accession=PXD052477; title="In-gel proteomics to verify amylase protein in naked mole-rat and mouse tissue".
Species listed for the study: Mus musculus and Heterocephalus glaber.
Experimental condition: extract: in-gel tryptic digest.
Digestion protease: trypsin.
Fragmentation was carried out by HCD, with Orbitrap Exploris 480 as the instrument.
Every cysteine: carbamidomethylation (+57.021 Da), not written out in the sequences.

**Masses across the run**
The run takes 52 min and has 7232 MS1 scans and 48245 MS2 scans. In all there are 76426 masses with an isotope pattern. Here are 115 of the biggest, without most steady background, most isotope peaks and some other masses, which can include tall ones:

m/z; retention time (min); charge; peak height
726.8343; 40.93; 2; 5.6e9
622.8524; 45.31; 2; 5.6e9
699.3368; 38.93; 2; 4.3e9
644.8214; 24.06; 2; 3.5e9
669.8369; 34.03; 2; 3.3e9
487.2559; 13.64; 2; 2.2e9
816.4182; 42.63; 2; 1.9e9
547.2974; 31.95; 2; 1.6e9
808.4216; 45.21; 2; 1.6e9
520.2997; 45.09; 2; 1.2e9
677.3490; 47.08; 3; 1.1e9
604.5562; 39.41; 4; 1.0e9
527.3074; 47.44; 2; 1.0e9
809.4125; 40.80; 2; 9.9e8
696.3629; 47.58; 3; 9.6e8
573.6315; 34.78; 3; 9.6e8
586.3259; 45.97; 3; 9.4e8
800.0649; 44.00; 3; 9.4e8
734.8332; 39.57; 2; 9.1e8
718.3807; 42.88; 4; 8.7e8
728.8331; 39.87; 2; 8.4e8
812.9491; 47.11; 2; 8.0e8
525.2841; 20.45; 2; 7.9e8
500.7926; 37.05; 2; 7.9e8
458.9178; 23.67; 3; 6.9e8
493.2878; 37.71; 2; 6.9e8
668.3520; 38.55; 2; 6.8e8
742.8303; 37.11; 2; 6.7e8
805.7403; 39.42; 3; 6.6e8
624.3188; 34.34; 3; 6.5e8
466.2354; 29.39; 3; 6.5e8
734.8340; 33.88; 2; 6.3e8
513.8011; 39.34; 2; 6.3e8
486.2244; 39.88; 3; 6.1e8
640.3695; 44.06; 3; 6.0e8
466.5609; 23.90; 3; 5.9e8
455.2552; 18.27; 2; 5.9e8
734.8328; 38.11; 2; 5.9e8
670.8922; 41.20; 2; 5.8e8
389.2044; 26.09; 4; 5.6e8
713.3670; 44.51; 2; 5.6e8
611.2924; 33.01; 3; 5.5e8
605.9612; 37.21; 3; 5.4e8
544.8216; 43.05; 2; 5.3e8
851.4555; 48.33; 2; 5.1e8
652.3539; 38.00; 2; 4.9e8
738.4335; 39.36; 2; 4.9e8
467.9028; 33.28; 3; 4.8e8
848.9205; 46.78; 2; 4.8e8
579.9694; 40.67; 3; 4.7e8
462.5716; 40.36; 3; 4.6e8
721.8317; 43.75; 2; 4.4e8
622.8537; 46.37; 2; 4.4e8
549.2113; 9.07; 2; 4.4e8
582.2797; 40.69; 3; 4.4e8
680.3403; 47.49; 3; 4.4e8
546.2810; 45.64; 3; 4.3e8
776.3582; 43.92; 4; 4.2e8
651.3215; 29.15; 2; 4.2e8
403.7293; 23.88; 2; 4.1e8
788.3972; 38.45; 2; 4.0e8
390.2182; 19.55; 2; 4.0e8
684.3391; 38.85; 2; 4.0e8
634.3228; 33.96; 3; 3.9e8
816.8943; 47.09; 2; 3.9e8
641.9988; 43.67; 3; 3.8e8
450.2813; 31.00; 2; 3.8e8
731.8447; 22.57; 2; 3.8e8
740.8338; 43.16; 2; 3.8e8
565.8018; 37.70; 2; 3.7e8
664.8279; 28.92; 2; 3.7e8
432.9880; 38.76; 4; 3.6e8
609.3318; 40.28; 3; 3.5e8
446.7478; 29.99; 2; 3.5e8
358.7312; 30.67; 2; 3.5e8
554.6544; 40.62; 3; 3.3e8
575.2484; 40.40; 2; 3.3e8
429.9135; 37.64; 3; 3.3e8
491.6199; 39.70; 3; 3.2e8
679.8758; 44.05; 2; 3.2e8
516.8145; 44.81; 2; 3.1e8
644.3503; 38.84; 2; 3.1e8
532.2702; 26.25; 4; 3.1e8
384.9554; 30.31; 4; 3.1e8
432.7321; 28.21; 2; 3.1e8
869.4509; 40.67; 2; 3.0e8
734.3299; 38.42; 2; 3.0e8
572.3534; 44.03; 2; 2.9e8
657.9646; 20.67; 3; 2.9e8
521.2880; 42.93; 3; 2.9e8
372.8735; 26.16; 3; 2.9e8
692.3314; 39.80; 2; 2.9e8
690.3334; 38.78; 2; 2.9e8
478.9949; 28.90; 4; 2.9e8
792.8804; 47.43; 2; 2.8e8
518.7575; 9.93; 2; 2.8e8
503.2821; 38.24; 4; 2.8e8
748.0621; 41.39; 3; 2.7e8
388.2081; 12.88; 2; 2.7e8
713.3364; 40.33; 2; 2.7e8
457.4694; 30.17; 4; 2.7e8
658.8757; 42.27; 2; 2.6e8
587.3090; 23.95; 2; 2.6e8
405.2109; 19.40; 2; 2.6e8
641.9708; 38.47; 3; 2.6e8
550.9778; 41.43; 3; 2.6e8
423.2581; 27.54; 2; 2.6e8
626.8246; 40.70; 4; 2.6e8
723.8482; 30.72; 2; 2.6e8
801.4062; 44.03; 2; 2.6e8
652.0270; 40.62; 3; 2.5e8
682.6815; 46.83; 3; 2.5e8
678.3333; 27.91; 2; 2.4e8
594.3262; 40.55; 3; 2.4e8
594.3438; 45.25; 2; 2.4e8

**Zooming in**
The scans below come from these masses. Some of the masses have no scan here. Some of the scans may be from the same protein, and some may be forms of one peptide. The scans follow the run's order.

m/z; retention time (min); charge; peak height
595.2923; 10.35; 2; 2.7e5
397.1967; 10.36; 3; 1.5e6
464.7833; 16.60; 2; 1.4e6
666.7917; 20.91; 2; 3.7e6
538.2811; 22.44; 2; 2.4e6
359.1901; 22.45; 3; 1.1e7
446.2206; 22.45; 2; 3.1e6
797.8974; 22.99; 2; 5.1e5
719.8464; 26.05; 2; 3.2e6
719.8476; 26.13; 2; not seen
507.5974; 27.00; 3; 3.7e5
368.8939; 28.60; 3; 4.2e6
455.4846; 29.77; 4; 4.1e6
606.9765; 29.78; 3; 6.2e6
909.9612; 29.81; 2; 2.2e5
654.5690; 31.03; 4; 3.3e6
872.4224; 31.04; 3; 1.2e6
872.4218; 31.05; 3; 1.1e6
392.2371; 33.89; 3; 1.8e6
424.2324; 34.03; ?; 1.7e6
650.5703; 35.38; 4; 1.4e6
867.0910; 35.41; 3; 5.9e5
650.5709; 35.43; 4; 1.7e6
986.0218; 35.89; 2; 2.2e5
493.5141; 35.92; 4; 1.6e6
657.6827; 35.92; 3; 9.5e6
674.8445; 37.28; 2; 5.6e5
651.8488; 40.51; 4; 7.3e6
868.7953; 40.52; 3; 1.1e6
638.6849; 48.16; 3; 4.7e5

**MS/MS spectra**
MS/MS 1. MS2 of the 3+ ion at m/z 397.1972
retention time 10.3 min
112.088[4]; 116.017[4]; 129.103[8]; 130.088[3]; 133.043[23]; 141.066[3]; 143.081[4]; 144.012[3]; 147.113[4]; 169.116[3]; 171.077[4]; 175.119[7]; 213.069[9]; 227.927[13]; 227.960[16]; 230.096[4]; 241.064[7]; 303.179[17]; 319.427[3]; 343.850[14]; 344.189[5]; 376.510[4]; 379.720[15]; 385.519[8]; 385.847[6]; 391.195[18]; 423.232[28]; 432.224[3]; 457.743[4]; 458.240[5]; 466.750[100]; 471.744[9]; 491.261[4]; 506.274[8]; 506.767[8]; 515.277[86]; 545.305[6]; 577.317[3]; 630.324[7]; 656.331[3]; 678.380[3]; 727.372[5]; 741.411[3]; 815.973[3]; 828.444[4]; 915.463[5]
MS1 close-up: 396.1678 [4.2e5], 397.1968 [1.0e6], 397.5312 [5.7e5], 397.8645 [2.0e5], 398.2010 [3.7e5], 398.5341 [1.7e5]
Hits:
1. CPSSGRLEQR	very strong, 99%
Peak identities:
- 466.750: y8++
- 515.277: y9++
- 423.232: y7++
- 133.043: a1
- 391.195: parent-H2O+++
- 303.179: y2
- 379.720: y6++
- 343.850: y9+++
- 506.767: y9-NH3++
- 506.274: y9-H2O++
- 175.119: y1
- 545.305: y4
- 458.240: y8-NH3++
- 915.463: y8-NH3
- 112.088: immonium R-NH3
- 230.096: a2
- 457.743: y8-H2O++
- 432.224: y3

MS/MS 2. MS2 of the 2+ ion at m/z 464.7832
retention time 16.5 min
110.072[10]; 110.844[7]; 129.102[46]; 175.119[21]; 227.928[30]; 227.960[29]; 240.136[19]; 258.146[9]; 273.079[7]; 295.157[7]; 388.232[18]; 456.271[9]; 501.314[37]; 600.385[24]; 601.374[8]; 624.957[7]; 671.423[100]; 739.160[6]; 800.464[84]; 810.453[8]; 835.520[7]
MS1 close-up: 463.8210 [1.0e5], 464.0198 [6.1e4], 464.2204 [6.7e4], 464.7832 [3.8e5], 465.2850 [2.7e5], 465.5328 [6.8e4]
Hits:
1. KEAVLAAAR	very strong, 99%
Peak identities:
- 671.423: y7
- 800.464: y8
- 501.314: y5
- 600.385: y6
- 175.119: y1
- 240.136: b2-H2O
- 388.232: y4
- 258.146: b2
- 456.271: parent-NH3++

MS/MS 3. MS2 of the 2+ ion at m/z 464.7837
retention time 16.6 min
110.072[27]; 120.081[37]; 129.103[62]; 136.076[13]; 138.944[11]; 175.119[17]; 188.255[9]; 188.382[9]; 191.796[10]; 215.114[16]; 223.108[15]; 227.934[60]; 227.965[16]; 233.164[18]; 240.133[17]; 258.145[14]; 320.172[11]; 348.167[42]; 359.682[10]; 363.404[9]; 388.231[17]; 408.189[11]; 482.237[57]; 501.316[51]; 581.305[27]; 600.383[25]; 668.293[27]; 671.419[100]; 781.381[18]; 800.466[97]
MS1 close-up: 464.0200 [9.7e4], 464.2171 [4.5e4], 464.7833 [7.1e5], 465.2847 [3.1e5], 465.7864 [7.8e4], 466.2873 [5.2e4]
Same precursor as scan 2 and at about the same time. Shared peaks include scan 2's b2, y1, y4, y5, y6, y7 and y8.
Hits:
1. KEAVLAAAR	very strong, 99%
Peak identities:
- 671.419: y7
- 800.466: y8
- 501.316: y5
- 600.383: y6
- 388.231: y4
- 175.119: y1
- 240.133: b2-H2O
- 258.145: b2

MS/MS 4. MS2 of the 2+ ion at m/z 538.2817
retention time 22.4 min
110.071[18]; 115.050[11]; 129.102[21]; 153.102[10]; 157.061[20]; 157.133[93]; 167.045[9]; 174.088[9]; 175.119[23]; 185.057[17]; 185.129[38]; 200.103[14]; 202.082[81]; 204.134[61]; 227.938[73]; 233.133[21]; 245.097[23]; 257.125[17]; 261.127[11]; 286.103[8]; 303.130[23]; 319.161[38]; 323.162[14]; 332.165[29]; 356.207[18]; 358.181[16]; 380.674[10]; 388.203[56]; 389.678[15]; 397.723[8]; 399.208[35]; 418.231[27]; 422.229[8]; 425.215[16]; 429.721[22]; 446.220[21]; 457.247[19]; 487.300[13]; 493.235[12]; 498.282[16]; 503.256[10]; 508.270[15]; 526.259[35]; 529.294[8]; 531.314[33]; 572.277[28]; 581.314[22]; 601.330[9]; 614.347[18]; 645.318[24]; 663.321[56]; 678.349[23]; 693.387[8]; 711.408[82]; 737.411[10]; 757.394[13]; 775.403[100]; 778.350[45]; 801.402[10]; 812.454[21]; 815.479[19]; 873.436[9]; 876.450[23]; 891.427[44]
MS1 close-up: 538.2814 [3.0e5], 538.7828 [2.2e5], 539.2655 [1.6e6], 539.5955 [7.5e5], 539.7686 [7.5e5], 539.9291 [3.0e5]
Hits:
1. AILDHTYSR	very strong, 99%
Peak identities:
- 157.133: a2
- 663.321: y5
- 778.350: y6
- 891.427: y7
- 185.129: b2
- 526.259: y4
- 332.165: y5++
- 175.119: y1
- 446.220: y7++
- 110.071: immonium H
- 425.215: y3
- 389.678: y6++
- 323.162: y5-H2O++
- 380.674: y6-H2O++
Likely interfering peptide: SNTPM(+15.99)LVDGK (2+, m/z 539.27): b2 202.082, y2 204.134, b3 303.130, y3 319.161, y4 418.231, y5 531.314, y6 678.349, y7 775.403, y8 876.450

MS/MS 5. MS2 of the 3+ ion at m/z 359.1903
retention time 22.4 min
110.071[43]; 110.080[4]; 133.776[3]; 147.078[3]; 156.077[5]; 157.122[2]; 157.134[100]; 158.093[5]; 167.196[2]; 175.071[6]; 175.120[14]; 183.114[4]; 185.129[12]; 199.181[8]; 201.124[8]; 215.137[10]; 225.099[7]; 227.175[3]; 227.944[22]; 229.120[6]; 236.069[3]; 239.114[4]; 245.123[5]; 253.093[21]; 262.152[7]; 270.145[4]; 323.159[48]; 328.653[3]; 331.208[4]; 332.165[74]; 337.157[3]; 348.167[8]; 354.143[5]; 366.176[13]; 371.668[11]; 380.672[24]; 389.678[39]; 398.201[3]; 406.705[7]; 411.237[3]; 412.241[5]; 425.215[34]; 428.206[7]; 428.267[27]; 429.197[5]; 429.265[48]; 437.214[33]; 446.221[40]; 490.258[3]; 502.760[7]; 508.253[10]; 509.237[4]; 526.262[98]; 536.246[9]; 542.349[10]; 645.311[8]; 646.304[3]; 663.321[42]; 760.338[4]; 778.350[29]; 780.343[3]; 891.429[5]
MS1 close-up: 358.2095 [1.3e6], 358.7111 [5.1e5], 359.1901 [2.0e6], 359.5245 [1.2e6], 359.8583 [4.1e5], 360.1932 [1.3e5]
Same neutral mass as scan 4, in a different charge state and at about the same time. Shared peaks include that scan's y3, y4, y5, y5++, y6, y6++, y7 and y7++.
Hits:
1. AILDHTYSR	very strong, 99%
Peak identities:
- 157.134: a2
- 526.262: y4
- 332.165: y5++
- 323.159: y5-H2O++
- 110.071: immonium H
- 663.321: y5
- 446.221: y7++
- 389.678: y6++
- 425.215: y3
- 437.214: y7-H2O++
- 778.350: y6
- 380.672: y6-H2O++
- 253.093: int DH
- 175.120: y1
- 366.176: int LDH
- 185.129: b2
- 508.253: y4-H2O
- 201.124: int LD-CO
- 199.181: int IL-CO
- 645.311: y5-H2O
- 502.760: y8++
- 262.152: y2
- 225.099: int DH-CO
- 229.120: int LD
- 245.123: y2-NH3
- 891.429: y7
- 354.143: int DHT
- 158.093: y1-NH3
- 760.338: y6-H2O
- 509.237: y4-NH3
- 239.114: int HT
- 227.175: int IL

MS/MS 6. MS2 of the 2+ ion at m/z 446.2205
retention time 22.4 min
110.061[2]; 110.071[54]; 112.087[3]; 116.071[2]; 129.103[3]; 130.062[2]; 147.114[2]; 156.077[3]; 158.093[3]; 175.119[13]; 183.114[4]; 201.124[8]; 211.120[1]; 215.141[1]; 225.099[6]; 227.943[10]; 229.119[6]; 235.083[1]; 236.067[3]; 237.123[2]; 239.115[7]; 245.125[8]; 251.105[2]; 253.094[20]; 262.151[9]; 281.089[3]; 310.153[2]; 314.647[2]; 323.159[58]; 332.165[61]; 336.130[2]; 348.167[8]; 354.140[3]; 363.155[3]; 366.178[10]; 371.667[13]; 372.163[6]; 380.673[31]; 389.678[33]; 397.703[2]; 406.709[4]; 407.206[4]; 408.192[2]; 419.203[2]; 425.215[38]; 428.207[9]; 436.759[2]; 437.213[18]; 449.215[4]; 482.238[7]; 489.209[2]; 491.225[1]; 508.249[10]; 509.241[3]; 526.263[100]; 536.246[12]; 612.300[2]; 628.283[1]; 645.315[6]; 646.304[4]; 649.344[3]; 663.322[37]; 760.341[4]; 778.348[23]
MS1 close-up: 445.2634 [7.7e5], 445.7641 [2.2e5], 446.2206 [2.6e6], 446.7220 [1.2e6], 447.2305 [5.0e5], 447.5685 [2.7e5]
Against scan 4, this peptide measures about 184.12 Da lighter. The two peak together, so the shorter may have broken off the longer in the ion source. Shared peaks include scan 4's y1, y3, y4, y5, y5++, y6 and y6++.
Hits:
1. LDHTYSR	very strong, 99%
Peak identities:
- 526.263: y4
- 332.165: y5++
- 323.159: y5-H2O++
- 110.071: immonium H
- 425.215: y3
- 663.322: y5
- 389.678: y6++
- 380.673: y6-H2O++
- 778.348: y6
- 253.094: int DH
- 437.213: parent-H2O++
- 175.119: y1
- 366.178: b3
- 508.249: y4-H2O
- 262.151: y2
- 348.167: b3-H2O
- 201.124: a2
- 245.125: y2-NH3
- 239.115: int HT
- 645.315: y5-H2O
- 225.099: int DH-CO
- 229.119: b2
- 760.341: y6-H2O
- 407.206: y3-H2O
- 449.215: b4-H2O
- 158.093: y1-NH3
- 509.241: y4-NH3
- 354.140: int DHT
- 112.087: immonium R-NH3
- 408.192: y3-NH3
- 336.130: int DHT-H2O
- 489.209: int HTYS
- 251.105: int YS
- 211.120: int HT-CO

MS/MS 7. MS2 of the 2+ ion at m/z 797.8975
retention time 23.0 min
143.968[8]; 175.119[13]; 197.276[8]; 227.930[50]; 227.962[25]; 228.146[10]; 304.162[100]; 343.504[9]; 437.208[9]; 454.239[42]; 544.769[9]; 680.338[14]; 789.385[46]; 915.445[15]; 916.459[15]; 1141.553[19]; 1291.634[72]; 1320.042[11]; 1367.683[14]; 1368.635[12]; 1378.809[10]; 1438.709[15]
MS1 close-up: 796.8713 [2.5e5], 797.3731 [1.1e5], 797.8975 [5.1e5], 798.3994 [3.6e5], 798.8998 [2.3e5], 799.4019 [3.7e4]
Hits:
1. RAPEPEPLNTADER	strong, 90%
Peak identities:
- 304.162: y2
- 1291.634: b12
- 789.385: parent-NH3++
- 454.239: b4
- 1141.553: y10
- 915.445: y8
- 680.338: b6
- 175.119: y1
- 228.146: b2
- 544.769: b10-NH3++

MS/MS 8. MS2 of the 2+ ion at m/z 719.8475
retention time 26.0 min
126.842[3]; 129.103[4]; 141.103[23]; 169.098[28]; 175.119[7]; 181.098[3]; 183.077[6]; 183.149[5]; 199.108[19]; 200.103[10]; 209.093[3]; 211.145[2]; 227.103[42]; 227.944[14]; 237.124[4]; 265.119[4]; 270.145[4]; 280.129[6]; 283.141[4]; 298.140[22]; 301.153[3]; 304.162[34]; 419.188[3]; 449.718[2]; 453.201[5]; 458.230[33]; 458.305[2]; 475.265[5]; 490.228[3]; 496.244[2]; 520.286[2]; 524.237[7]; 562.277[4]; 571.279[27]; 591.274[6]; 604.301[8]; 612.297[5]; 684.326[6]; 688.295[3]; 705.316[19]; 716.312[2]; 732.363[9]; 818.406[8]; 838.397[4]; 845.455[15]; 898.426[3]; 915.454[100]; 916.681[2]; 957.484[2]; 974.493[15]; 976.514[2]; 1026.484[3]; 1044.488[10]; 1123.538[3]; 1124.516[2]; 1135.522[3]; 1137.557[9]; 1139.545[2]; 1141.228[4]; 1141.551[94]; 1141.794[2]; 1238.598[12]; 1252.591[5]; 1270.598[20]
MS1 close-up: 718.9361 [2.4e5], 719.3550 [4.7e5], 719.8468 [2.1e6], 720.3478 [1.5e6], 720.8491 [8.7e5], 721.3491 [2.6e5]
Against scan 7, the neutral mass is about 156.10 Da lighter. Shared peaks include scan 7's y1, y2, y8 and y10. Moved by the same mass: that scan's b4 to 298.140 (b3 here), b6 to 524.237 (b5 here), b12 to 1135.522 (b11 here).
Hits:
1. APEPEPLNTADER	very strong, 99%
Peak identities:
- 915.454: y8
- 1141.551: y10
- 227.103: int PE
- 304.162: y2
- 458.230: y8++
- 169.098: b2
- 571.279: y10++
- 141.103: a2
- 298.140: b3
- 1270.598: y11
- 705.316: y6
- 199.108: int PE-CO
- 1044.488: y9
- 818.406: y7
- 175.119: y1
- 524.237: b5
- 591.274: y5
- 280.129: b3-H2O
- 684.326: y12++
- 1252.591: y11-H2O
- 183.149: int PL-CO
- 612.297: int PLNTAD
- 453.201: int PEPE
- 270.145: a3
- 562.277: y10-H2O++
- 1135.522: b11
- 209.093: int PE-H2O
- 1026.484: y9-H2O
- 898.426: y8-NH3
- 490.228: y4
- 1123.538: y10-H2O
- 419.188: y3
- 688.295: y6-NH3
- 1124.516: y10-NH3
- 449.718: y8-NH3++
- 496.244: a5
- 211.145: int PL

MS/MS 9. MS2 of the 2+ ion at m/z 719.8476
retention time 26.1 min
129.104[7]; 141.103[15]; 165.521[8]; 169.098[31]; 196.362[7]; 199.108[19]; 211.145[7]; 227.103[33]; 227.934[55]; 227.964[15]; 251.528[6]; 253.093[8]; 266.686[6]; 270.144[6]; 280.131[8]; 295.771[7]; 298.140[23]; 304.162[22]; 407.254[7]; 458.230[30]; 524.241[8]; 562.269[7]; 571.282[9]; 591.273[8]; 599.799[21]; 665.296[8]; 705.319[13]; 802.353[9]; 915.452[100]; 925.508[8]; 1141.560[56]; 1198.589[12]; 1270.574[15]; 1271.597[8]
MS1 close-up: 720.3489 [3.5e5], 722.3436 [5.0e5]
The same precursor as scan 8 and at about the same time. The peaks in common include that scan's y2, y5, y6, y8, y8++, y10, y10++ and y11.
Hits:
1. APEPEPLNTADER	very strong, 99%
Peak identities:
- 915.452: y8
- 1141.560: y10
- 227.103: int PE
- 169.098: b2
- 458.230: y8++
- 298.140: b3
- 304.162: y2
- 199.108: int PE-CO
- 1270.574: y11
- 141.103: a2
- 705.319: y6
- 571.282: y10++
- 591.273: y5
- 524.241: b5
- 280.131: b3-H2O
- 211.145: int PL
- 562.269: y10-H2O++
- 270.144: a3

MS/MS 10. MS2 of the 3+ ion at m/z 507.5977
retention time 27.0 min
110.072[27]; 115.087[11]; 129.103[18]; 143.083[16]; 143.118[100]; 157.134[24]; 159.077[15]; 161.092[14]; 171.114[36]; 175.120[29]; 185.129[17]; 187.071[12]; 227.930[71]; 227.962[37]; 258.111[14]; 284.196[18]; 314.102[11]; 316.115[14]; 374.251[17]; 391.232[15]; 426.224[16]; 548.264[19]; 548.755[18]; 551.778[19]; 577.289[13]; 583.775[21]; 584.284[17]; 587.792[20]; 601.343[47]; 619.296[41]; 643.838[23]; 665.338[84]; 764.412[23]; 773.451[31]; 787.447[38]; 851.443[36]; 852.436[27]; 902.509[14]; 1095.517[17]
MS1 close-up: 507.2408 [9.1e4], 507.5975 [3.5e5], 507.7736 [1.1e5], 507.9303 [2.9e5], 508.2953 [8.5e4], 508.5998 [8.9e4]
Hits:
1. GILAADESVGSM(+15.99)AKR	very strong, 99%
Peak identities:
- 143.118: a2
- 665.338: y6
- 601.343: y6-CH4SO
- 619.296: y12++
- 787.447: y8-CH4SO
- 851.443: y8
- 171.114: b2
- 175.120: y1
- 157.134: int LA-CO
- 764.412: y7
- 583.775: y11++
- 551.778: y11-CH4SO++
- 548.264: y10++
- 284.196: b3
- 1095.517: y10
- 374.251: y3
- 185.129: int LA
- 143.083: int AA
- 426.224: y8++
- 159.077: int AD-CO
- 316.115: int ADE
- 258.111: int AAD
- 187.071: int AD
- 115.087: int AA-CO

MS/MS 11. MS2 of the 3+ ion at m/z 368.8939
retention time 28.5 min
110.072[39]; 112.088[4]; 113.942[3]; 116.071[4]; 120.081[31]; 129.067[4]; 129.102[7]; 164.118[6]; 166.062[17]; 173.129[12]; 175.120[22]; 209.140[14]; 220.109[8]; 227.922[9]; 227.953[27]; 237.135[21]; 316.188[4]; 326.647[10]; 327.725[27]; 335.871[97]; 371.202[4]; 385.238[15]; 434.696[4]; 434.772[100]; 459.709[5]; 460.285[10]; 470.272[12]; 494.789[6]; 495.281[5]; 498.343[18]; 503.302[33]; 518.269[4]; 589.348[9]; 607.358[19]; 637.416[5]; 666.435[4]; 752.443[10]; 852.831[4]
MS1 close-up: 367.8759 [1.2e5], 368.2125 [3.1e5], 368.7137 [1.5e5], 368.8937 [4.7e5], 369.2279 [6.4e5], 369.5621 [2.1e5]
Hits:
1. VHVDRPILR	very strong, 99%
Peak identities:
- 434.772: y7++
- 335.871: y8+++
- 110.072: immonium H
- 503.302: y8++
- 327.725: y5++
- 175.120: y1
- 237.135: b2
- 498.343: y4
- 385.238: y6++
- 209.140: a2
- 752.443: y6-NH3
- 494.789: y8-NH3++
- 637.416: y5-NH3
- 112.088: immonium R-NH3
- 371.202: int VDR

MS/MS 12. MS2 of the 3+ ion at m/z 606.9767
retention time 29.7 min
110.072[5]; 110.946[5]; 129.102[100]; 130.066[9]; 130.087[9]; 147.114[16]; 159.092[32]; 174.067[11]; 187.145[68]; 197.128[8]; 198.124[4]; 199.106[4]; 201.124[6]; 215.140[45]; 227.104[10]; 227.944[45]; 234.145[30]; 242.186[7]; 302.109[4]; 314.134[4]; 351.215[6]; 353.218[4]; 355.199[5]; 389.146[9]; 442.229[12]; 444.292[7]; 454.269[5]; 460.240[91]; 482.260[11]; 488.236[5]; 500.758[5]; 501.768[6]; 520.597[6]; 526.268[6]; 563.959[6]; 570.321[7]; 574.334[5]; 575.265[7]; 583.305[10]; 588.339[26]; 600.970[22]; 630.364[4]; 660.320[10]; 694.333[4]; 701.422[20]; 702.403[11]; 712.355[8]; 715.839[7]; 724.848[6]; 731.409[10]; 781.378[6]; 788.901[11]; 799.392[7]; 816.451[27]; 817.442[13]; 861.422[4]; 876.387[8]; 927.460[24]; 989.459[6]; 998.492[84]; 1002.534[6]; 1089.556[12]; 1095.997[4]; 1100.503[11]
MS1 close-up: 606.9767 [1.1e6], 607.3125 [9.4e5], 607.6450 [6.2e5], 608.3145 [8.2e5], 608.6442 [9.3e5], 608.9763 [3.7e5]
Hits:
1. ELKETESWDIKPESK	very strong, 99%
Peak identities:
- 129.102: y1-H2O
- 460.240: y4
- 215.140: a2
- 159.092: immonium W
- 234.145: y2
- 816.451: y7
- 588.339: y5
- 600.970: parent-H2O+++
- 701.422: y6
- 147.114: y1
- 442.229: y4-H2O
- 1089.556: y9
- 788.901: y13++
- 1100.503: b9-H2O
- 482.260: b4-H2O
- 227.104: int PE
- 660.320: y11++
- 583.305: b5-H2O
- 389.146: int SWD
- 130.087: y1-NH3
- 712.355: b6-H2O
- 570.321: y5-H2O
- 799.392: b7-H2O
- 715.839: y12-H2O++
- 242.186: int LK
- 724.848: y12++
- 526.268: y13+++
- 501.768: y8++
- 351.215: y6++
- 1002.534: y8
- 488.236: int KETE
- 454.269: int DIKP
- 355.199: int KPE
- 314.134: int PES
- 353.218: b3-H2O

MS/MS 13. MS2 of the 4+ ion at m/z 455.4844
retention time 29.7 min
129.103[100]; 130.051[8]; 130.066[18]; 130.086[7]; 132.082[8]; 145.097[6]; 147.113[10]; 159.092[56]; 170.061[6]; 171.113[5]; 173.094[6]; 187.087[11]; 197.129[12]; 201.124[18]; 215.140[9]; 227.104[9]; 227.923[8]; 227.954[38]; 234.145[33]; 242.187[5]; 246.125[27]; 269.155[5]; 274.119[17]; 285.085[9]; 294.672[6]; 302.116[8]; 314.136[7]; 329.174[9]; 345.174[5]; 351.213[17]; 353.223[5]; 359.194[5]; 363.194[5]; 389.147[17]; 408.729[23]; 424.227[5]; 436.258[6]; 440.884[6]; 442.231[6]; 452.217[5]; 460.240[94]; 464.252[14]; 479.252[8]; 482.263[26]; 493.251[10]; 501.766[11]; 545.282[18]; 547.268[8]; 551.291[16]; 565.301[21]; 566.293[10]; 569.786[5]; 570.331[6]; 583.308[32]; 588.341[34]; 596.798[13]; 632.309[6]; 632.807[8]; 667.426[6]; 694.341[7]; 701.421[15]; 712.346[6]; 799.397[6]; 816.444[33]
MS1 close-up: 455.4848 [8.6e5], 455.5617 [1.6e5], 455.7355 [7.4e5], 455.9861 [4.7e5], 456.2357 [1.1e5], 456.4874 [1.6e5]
The same neutral mass as scan 12, at another charge and at about the same time. Recurring here: scan 12's y1, y2, y4, y5, y6, y6++, y7 and y8++.
Hits:
1. ELKETESWDIKPESK	very strong, 99%
Peak identities:
- 129.103: y1-H2O
- 460.240: y4
- 159.092: immonium W
- 588.341: y5
- 234.145: y2
- 816.444: y7
- 583.308: b5-H2O
- 246.125: int SW-CO
- 482.263: b4-H2O
- 408.729: y7++
- 545.282: y9++
- 389.147: int SWD
- 351.213: y6++
- 274.119: int SW
- 701.421: y6
- 501.766: y8++
- 147.113: y1
- 493.251: y8-NH3++
- 227.104: int PE
- 215.140: a2
- 302.116: int WD
- 130.086: y1-NH3
- 314.136: int PES
- 173.094: y3-H2O++
- 442.231: y4-H2O
- 570.331: y5-H2O
- 712.346: b6-H2O
- 294.672: y5++
- 353.223: b3-H2O
- 242.187: int LK
- 345.174: y3-H2O
- 359.194: int KET

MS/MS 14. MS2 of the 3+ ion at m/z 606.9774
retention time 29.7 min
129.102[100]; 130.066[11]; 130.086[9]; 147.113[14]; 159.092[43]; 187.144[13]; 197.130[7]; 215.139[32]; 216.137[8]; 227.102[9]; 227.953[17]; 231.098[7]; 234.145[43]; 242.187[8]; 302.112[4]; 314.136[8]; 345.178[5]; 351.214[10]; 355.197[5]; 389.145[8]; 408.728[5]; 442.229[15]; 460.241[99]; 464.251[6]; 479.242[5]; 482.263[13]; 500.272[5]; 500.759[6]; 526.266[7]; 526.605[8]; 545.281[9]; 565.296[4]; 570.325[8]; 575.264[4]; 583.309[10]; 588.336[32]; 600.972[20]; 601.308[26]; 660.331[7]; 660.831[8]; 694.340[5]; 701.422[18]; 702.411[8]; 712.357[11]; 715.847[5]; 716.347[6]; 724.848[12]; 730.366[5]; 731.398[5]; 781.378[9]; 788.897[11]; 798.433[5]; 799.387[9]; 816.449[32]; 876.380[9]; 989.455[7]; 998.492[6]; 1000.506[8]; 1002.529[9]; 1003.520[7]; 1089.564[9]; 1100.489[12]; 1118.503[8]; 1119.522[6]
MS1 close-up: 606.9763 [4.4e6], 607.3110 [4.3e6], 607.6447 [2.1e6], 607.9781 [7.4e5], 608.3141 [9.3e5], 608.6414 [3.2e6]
The same neutral mass as scan 13, at another charge and at about the same time. Recurring here: that scan's y2, y4, y5, y6, y6++, y7, y7++ and y9++.
Hits:
1. ELKETESWDIKPESK	very strong, 99%
Peak identities:
- 129.102: y1-H2O
- 460.241: y4
- 234.145: y2
- 159.092: immonium W
- 588.336: y5
- 215.139: a2
- 816.449: y7
- 601.308: parent-H2O+++ isotope
- 600.972: parent-H2O+++
- 701.422: y6
- 442.229: y4-H2O
- 147.113: y1
- 482.263: b4-H2O
- 724.848: y12++
- 1100.489: b9-H2O
- 788.897: y13++
- 712.357: b6-H2O
- 351.214: y6++
- 583.309: b5-H2O
- 227.102: int PE
- 799.387: b7-H2O
- 1089.564: y9
- 130.086: y1-NH3
- 1002.529: y8
- 545.281: y9++
- 526.605: y13+++ isotope
- 1118.503: b9
- 389.145: int SWD
- 242.187: int LK
- 660.831: y11++ isotope
- 570.325: y5-H2O
- 314.136: int PES
- 216.137: y2-H2O
- 526.266: y13+++
- 660.331: y11++
- 231.098: int ET
- 716.347: y12-H2O++ isotope
- 345.178: y3-H2O
- 500.272: b4
- 798.433: y7-H2O
- 715.847: y12-H2O++
- 730.366: b6
- 408.728: y7++
- 355.197: int KPE
- 302.112: int WD

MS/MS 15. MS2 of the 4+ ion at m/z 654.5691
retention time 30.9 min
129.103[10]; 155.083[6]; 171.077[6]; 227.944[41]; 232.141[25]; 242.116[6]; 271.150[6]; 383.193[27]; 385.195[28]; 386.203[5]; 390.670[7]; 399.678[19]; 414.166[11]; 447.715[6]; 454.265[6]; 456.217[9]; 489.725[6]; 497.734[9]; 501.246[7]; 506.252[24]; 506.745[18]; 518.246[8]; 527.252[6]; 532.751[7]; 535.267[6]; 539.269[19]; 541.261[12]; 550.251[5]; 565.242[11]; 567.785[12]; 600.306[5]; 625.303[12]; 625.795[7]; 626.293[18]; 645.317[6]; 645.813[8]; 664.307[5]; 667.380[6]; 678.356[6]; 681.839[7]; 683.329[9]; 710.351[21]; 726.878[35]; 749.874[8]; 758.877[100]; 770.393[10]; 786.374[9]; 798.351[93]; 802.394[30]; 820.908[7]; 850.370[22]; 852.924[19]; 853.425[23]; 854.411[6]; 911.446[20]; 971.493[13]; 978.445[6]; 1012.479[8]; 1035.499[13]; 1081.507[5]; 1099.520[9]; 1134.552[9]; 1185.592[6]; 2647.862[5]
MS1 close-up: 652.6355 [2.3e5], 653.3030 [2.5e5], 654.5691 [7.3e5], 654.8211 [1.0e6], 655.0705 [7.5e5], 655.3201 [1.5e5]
Hits:
1. NRNPGSGDLTSPGLDVGKGEVAM(+15.99)N(+0.98)GR	very strong, 98%
Peak identities:
- 758.877: y15++
- 798.351: b8
- 726.878: y15-CH4SO++
- 802.394: y16++
- 385.195: b3
- 383.193: int PGLD
- 232.141: y2
- 506.252: y15+++
- 853.425: y17++ isotope
- 850.370: y8
- 710.351: y14++
- 911.446: b9
- 852.924: y17++
- 399.678: b8++
- 539.269: b5
- 626.293: b6
- 506.745: b10++
- 1035.499: y10
- 971.493: y10-CH4SO
- 567.785: y11++
- 625.303: y12++
- 541.261: b11-H2O++
- 565.242: y5
- 414.166: int PGSGD
- 770.393: y16-CH4SO++
- 1099.520: b11
- 1134.552: y11
- 786.374: y8-CH4SO
- 456.217: b9++
- 497.734: b10-H2O++
- 683.329: b7
- 749.874: y15-H2O++
- 1012.479: b10
- 518.246: y10++
- 501.246: y5-CH4SO
- 681.839: y13++
- 390.670: b8-H2O++
- 155.083: int PG
- 447.715: b9-NH3++
- 1185.592: y12-CH4SO
- 535.267: y16+++
- 242.116: int PGS
- 271.150: b2
- 664.307: y6
- 550.251: b11++
- 1081.507: b11-H2O

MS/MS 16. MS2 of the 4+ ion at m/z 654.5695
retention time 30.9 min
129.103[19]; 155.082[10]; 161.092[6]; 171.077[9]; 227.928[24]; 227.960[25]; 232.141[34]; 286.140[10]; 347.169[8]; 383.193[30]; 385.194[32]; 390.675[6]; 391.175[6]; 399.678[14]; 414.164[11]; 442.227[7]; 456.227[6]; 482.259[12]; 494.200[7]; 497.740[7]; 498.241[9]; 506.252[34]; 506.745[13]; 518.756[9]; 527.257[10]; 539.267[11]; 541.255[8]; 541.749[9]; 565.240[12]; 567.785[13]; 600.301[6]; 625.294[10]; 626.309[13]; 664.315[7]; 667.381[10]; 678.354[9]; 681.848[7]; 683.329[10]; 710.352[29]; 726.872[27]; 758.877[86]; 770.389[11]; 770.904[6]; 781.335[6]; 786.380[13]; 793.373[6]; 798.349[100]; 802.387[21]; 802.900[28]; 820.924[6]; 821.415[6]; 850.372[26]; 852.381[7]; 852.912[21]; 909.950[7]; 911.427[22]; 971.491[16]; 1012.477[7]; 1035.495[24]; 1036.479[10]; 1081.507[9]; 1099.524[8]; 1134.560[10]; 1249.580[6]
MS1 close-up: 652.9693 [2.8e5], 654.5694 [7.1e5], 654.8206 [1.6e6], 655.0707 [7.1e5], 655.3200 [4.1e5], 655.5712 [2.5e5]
Same precursor as scan 15 and at about the same time. Recurring here: scan 15's y11++, y12++, y13++, y14++, y15++, y15+++, y16++ and y17++.
Hits:
1. NRNPGSGDLTSPGLDVGKGEVAM(+15.99)N(+0.98)GR	very strong, 99%
Peak identities:
- 798.349: b8
- 758.877: y15++
- 232.141: y2
- 506.252: y15+++
- 385.194: b3
- 383.193: int PGLD
- 710.352: y14++
- 726.872: y15-CH4SO++
- 850.372: y8
- 1035.495: y10
- 911.427: b9
- 802.387: y16++
- 852.912: y17++
- 971.491: y10-CH4SO
- 399.678: b8++
- 626.309: b6
- 786.380: y8-CH4SO
- 506.745: b10++
- 567.785: y11++
- 565.240: y5
- 482.259: int PGLDV
- 414.164: int PGSGD
- 539.267: b5
- 770.389: y16-CH4SO++
- 625.294: y12++
- 1134.560: y11
- 155.082: int PG
- 683.329: b7
- 286.140: int GDL
- 541.749: b11-NH3++
- 1081.507: b11-H2O
- 678.354: y14-CH4SO++
- 541.255: b11-H2O++
- 1099.524: b11
- 347.169: y3
- 664.315: y6
- 1012.477: b10
- 497.740: b10-H2O++
- 494.200: y4
- 681.848: y13++
- 456.227: b9++
- 793.373: y16-H2O++
- 781.335: b8-NH3
- 390.675: b8-H2O++
- 1249.580: y12

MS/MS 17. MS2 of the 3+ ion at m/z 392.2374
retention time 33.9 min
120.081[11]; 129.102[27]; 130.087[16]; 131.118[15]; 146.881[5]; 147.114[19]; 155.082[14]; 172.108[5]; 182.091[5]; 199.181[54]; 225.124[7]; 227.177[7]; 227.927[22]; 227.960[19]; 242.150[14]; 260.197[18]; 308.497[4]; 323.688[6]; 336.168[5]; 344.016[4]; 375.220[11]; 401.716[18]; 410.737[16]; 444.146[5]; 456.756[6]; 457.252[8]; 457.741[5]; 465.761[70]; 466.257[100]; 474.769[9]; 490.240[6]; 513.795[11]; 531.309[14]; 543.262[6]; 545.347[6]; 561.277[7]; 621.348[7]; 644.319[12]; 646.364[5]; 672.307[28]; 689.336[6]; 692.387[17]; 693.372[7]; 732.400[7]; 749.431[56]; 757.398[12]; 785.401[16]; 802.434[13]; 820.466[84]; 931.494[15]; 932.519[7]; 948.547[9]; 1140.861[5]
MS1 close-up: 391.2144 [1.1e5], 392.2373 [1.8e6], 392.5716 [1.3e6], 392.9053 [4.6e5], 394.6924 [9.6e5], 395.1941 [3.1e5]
Hits:
1. LLQAGFRELK	very strong, 99%
Peak identities:
- 466.257: y8-NH3++
- 820.466: y7
- 465.761: y8-H2O++
- 749.431: y6
- 199.181: a2
- 129.102: y1-H2O
- 147.114: y1
- 260.197: y2
- 410.737: y7++
- 130.087: y1-NH3
- 931.494: y8-NH3
- 531.309: y9++
- 242.150: int LQ
- 375.220: y6++
- 120.081: immonium F
- 474.769: y8++
- 227.177: b2
- 732.400: y6-NH3
- 545.347: y4
- 490.240: int GFRE

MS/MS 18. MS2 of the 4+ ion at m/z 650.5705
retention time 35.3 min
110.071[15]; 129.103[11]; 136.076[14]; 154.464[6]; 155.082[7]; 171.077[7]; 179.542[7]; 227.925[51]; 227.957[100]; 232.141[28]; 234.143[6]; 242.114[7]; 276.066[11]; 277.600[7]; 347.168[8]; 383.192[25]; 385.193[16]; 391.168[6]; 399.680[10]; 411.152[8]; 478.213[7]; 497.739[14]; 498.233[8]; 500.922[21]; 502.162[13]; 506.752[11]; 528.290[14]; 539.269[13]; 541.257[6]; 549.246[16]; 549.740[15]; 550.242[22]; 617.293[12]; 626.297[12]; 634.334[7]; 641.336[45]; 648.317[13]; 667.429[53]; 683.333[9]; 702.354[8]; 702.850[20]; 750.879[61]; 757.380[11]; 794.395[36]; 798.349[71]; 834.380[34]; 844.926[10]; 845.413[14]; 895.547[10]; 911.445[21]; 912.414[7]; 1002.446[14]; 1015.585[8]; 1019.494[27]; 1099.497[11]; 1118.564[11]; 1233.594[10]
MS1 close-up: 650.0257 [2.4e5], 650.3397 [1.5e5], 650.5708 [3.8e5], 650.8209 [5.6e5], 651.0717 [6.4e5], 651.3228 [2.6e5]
Relative to scan 15, this peptide measures about 15.99 Da lighter. Recurring here: scan 15's b5, b6, b7, b8, b8++, b9, b10++ and y2. Shifted by that mass: scan 15's y5 to 549.246, y6 to 648.317, y8 to 834.380, y10 to 1019.494, y11 to 1118.564.
Hits:
1. NRNPGSGDLTSPGLDVGKGEVAMN(+0.98)GR	very strong, 99%
Peak identities:
- 798.349: b8
- 750.879: y15++
- 794.395: y16++
- 834.380: y8
- 232.141: y2
- 1019.494: y10
- 383.192: int PGLD
- 500.922: y15+++
- 911.445: b9
- 385.193: b3
- 549.246: y5
- 497.739: b10-H2O++
- 539.269: b5
- 648.317: y6
- 617.293: y12++
- 626.297: b6
- 1118.564: y11
- 506.752: b10++
- 844.926: y17++
- 399.680: b8++
- 1233.594: y12
- 683.333: b7
- 347.168: y3
- 702.354: y14++
- 498.233: b10-NH3++
- 155.082: int PG
- 478.213: y4
- 242.114: int PGS
- 541.257: b11-H2O++
- 391.168: b8-NH3++

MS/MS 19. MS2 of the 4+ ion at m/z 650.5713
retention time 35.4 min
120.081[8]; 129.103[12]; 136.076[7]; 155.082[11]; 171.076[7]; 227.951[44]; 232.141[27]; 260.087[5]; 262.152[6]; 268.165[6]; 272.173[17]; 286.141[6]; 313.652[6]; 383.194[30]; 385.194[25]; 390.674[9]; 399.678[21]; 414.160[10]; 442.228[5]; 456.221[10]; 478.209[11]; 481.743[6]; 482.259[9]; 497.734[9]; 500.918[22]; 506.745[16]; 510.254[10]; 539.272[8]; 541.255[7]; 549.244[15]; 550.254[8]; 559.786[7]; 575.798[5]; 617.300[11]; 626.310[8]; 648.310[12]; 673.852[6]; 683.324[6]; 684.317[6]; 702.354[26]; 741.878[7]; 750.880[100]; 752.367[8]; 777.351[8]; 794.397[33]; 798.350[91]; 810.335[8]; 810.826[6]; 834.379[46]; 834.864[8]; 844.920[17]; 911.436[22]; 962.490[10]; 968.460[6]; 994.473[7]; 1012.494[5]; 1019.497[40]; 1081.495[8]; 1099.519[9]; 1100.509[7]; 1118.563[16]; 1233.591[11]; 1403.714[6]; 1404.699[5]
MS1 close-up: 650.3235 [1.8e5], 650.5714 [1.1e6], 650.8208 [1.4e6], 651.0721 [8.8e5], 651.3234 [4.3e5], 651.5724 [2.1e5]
Same precursor as scan 18 and at about the same time. Shared peaks include that scan's y11, y12, y12++, y14++, y15++, y15+++, y16++ and y17++.
Hits:
1. NRNPGSGDLTSPGLDVGKGEVAMN(+0.98)GR	very strong, 98%
Peak identities:
- 750.880: y15++
- 798.350: b8
- 834.379: y8
- 1019.497: y10
- 794.397: y16++
- 383.194: int PGLD
- 232.141: y2
- 702.354: y14++
- 385.194: b3
- 500.918: y15+++
- 911.436: b9
- 399.678: b8++
- 844.920: y17++
- 506.745: b10++
- 1118.563: y11
- 549.244: y5
- 648.310: y6
- 155.082: int PG
- 617.300: y12++
- 478.209: y4
- 1233.591: y12
- 414.160: int PGSGD
- 510.254: y10++
- 456.221: b9++
- 962.490: y9
- 482.259: int PGLDV
- 390.674: b8-H2O++
- 497.734: b10-H2O++
- 1099.519: b11
- 777.351: y7
- 626.310: b6
- 539.272: b5
- 550.254: b11++
- 1081.495: b11-H2O
- 994.473: b10-H2O
- 541.255: b11-H2O++
- 741.878: y15-H2O++
- 559.786: y11++
- 673.852: y13++
- 286.141: int GDL
- 268.165: int PGL
- 683.324: b7
- 481.743: y9++
- 313.652: b6++
- 1403.714: y14
- 1012.494: b10
- 260.087: int SGD

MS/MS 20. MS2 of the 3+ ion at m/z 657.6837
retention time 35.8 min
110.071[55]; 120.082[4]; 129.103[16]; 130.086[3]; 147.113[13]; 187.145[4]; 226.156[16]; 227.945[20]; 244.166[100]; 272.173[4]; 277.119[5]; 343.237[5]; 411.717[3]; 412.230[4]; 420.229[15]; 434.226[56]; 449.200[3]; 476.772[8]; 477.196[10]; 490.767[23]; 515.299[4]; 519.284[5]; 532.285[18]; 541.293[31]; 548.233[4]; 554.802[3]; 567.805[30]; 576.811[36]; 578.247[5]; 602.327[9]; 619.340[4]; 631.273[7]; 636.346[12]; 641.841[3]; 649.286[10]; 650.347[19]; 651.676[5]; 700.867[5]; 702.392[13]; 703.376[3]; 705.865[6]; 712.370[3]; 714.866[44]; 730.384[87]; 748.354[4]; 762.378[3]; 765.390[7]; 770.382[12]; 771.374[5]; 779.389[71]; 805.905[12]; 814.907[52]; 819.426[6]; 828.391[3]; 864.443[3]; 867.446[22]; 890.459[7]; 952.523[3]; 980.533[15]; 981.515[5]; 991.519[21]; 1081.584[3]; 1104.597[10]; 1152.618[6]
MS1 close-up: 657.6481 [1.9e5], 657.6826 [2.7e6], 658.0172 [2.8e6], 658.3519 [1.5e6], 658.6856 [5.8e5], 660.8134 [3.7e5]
Hits:
1. RISASSQHLTAFEEAVPK	very strong, 99%
Peak identities:
- 244.166: y2
- 730.384: b7
- 779.389: b14++
- 434.226: b8++
- 110.071: immonium H
- 814.907: b15++
- 714.866: b13++
- 576.811: b11++
- 541.293: b10++
- 567.805: b11-H2O++
- 490.767: b9++
- 867.446: b8
- 991.519: y9
- 650.347: b12++
- 532.285: b10-H2O++
- 226.156: y2-H2O
- 129.103: y1-H2O
- 980.533: b9
- 702.392: a7
- 147.113: y1
- 805.905: b15-H2O++
- 770.382: b14-H2O++
- 1104.597: y10
- 477.196: int AFEE
- 602.327: b6
- 890.459: y8
- 705.865: b13-H2O++
- 819.426: y7
- 1152.618: b11
- 343.237: y3
- 651.676: parent-H2O+++
- 277.119: int FE
- 515.299: b5
- 120.082: immonium F
- 1081.584: b10
- 712.370: b7-H2O
- 130.086: y1-NH3
- 864.443: b16++

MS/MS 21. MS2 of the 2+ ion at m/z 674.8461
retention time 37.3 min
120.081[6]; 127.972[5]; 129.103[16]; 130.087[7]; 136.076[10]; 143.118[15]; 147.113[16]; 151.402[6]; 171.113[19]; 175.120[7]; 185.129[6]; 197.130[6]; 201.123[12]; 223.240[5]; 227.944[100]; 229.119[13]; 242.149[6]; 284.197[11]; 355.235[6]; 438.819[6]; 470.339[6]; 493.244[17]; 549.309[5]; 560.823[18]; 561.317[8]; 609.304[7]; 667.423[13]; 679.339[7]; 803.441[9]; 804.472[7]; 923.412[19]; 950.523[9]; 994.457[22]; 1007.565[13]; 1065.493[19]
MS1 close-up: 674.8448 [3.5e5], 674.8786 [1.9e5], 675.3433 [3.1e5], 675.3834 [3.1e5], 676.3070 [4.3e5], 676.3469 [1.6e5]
Compared with scan 10, this peptide measures about 172.09 Da lighter. Recurring here: that scan's b2 and b3. Moved by the same mass: that scan's y6 to 493.244 (y5 here), y8 to 679.339 (y7 here), y10 to 923.412 (y9 here).
Hits:
1. GILAADESVGSMAK	very strong, 99%
Peak identities:
- 994.457: y10
- 923.412: y9
- 1065.493: y11
- 171.113: b2
- 493.244: y5
- 147.113: y1
- 129.103: y1-H2O
- 143.118: a2
- 201.123: y2-NH3
- 284.197: b3
- 679.339: y7
- 130.087: y1-NH3
- 355.235: b4

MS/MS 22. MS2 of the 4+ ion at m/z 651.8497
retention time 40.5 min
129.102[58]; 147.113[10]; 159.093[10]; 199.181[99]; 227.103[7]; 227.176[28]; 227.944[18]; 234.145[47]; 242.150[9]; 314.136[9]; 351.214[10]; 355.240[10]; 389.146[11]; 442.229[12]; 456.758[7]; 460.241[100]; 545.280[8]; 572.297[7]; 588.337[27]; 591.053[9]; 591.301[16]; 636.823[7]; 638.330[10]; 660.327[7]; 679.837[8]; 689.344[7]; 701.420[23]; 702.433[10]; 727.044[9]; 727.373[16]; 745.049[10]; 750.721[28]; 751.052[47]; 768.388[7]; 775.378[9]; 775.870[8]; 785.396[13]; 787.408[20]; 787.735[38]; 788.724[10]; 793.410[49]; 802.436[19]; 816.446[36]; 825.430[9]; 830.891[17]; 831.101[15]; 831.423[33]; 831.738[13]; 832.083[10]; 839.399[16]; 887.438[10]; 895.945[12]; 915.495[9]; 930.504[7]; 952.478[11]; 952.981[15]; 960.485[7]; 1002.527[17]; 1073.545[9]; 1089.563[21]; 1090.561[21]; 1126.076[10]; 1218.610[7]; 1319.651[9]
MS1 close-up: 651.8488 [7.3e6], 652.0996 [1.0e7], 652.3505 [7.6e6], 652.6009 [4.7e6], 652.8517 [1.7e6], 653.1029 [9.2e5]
Against scan 14, the neutral mass is about 785.46 Da heavier. The peaks in common include scan 14's y5, y6, y6++, y7, y8, y9, y9++ and y11++.
Hits:
1. LLQAGFRELKETESWDIKPESK	very strong, 99%
Peak identities:
- 460.241: y4
- 199.181: a2
- 129.102: y1-H2O
- 793.410: y20+++
- 234.145: y2
- 751.052: y19+++ isotope
- 816.446: y7
- 227.176: b2
- 750.721: y19+++
- 588.337: y5
- 701.420: y6
- 1090.561: y9 isotope
- 1089.563: y9
- 1002.527: y8
- 727.373: y18+++ isotope
- 952.981: b16++ isotope
- 831.101: y21+++
- 442.229: y4-H2O
- 952.478: b16++
- 389.146: int SWD
- 355.240: b3
- 147.113: y1
- 351.214: y6++
- 159.093: immonium W
- 1319.651: y11
- 727.044: y18+++
- 314.136: int PES
- 242.150: int LQ
- 545.280: y9++
- 660.327: y11++
- 227.103: int PE
- 1218.610: y10

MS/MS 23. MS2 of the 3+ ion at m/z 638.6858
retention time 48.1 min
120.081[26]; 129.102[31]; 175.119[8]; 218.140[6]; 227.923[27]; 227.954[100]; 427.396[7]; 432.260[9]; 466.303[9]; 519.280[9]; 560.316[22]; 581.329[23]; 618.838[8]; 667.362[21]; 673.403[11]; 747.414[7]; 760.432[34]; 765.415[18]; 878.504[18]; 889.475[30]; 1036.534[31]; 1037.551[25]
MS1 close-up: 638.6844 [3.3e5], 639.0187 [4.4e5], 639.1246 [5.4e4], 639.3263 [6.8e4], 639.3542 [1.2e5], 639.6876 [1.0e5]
Hits:
1. (-17.03)-QLKLDPSIFESLQKER	very strong, 99%
Peak identities:
- 760.432: y6
- 1036.534: y8
- 889.475: y7
- 120.081: immonium F
- 581.329: b5
- 560.316: y4
- 667.362: y11++
- 878.504: b8
- 765.415: b7
- 673.403: y5
- 466.303: b4
- 432.260: y3
- 618.838: y10++
- 175.119: y1
- 747.414: b7-H2O

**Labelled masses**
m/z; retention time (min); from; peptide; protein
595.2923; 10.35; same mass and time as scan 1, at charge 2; CPSSGRLEQR; DNPEP
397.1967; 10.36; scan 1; CPSSGRLEQR; DNPEP
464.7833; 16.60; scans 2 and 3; KEAVLAAAR; DNPEP
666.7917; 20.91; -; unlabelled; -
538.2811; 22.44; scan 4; AILDHTYSR; ACTL6B
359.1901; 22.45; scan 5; AILDHTYSR; ACTL6B
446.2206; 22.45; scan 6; LDHTYSR; ACTL6B
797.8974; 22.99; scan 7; RAPEPEPLNTADER; DNPEP
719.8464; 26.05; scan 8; APEPEPLNTADER; DNPEP
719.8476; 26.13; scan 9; APEPEPLNTADER; DNPEP
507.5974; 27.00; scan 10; GILAADESVGSM(+15.99)AKR; Aldoc
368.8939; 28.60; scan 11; VHVDRPILR; DNPEP
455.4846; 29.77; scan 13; ELKETESWDIKPESK; DNPEP
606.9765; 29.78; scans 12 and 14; ELKETESWDIKPESK; DNPEP
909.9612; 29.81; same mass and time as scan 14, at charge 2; ELKETESWDIKPESK; DNPEP
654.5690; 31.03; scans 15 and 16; NRNPGSGDLTSPGLDVGKGEVAM(+15.99)N(+0.98)GR; DNPEP
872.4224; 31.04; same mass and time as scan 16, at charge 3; NRNPGSGDLTSPGLDVGKGEVAM(+15.99)N(+0.98)GR; DNPEP
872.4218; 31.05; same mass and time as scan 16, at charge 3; NRNPGSGDLTSPGLDVGKGEVAM(+15.99)N(+0.98)GR; DNPEP
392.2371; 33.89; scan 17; LLQAGFRELK; DNPEP
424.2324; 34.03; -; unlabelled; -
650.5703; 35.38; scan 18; NRNPGSGDLTSPGLDVGKGEVAMN(+0.98)GR; DNPEP
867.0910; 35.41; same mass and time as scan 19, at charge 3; NRNPGSGDLTSPGLDVGKGEVAMN(+0.98)GR; DNPEP
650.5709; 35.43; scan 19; NRNPGSGDLTSPGLDVGKGEVAMN(+0.98)GR; DNPEP
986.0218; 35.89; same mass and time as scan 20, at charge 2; RISASSQHLTAFEEAVPK; DNPEP
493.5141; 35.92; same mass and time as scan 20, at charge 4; RISASSQHLTAFEEAVPK; DNPEP
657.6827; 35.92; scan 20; RISASSQHLTAFEEAVPK; DNPEP
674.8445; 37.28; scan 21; GILAADESVGSMAK; Aldoc
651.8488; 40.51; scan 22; LLQAGFRELKETESWDIKPESK; DNPEP
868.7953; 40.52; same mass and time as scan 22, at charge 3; LLQAGFRELKETESWDIKPESK; DNPEP
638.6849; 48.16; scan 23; (-17.03)-QLKLDPSIFESLQKER; Ruvbl1

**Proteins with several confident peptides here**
- Scans 1, 2, 3, 7, 8, 9, 11, 12, 13, 14, 15, 16, 17, 18, 19, 20 and 22: 10 peptides of Aspartyl aminopeptidase (DNPEP, G5AKJ4, Heterocephalus glaber). These scans cover residues 7-32, 35-43, 66-87, 168-177, 179-187, 226-239 and 346-363 of its 499 residues.
- Scans 4, 5 and 6: 2 peptides of Actin-like protein 6B (ACTL6B, G5BBZ7, Heterocephalus glaber). These scans cover residues 98-106 of its 426 residues.
- Scans 10 and 21: 2 peptides of Fructose-bisphosphate aldolase C (Aldoc, P05063, Mus musculus). These scans cover residues 29-43 of its 363 residues.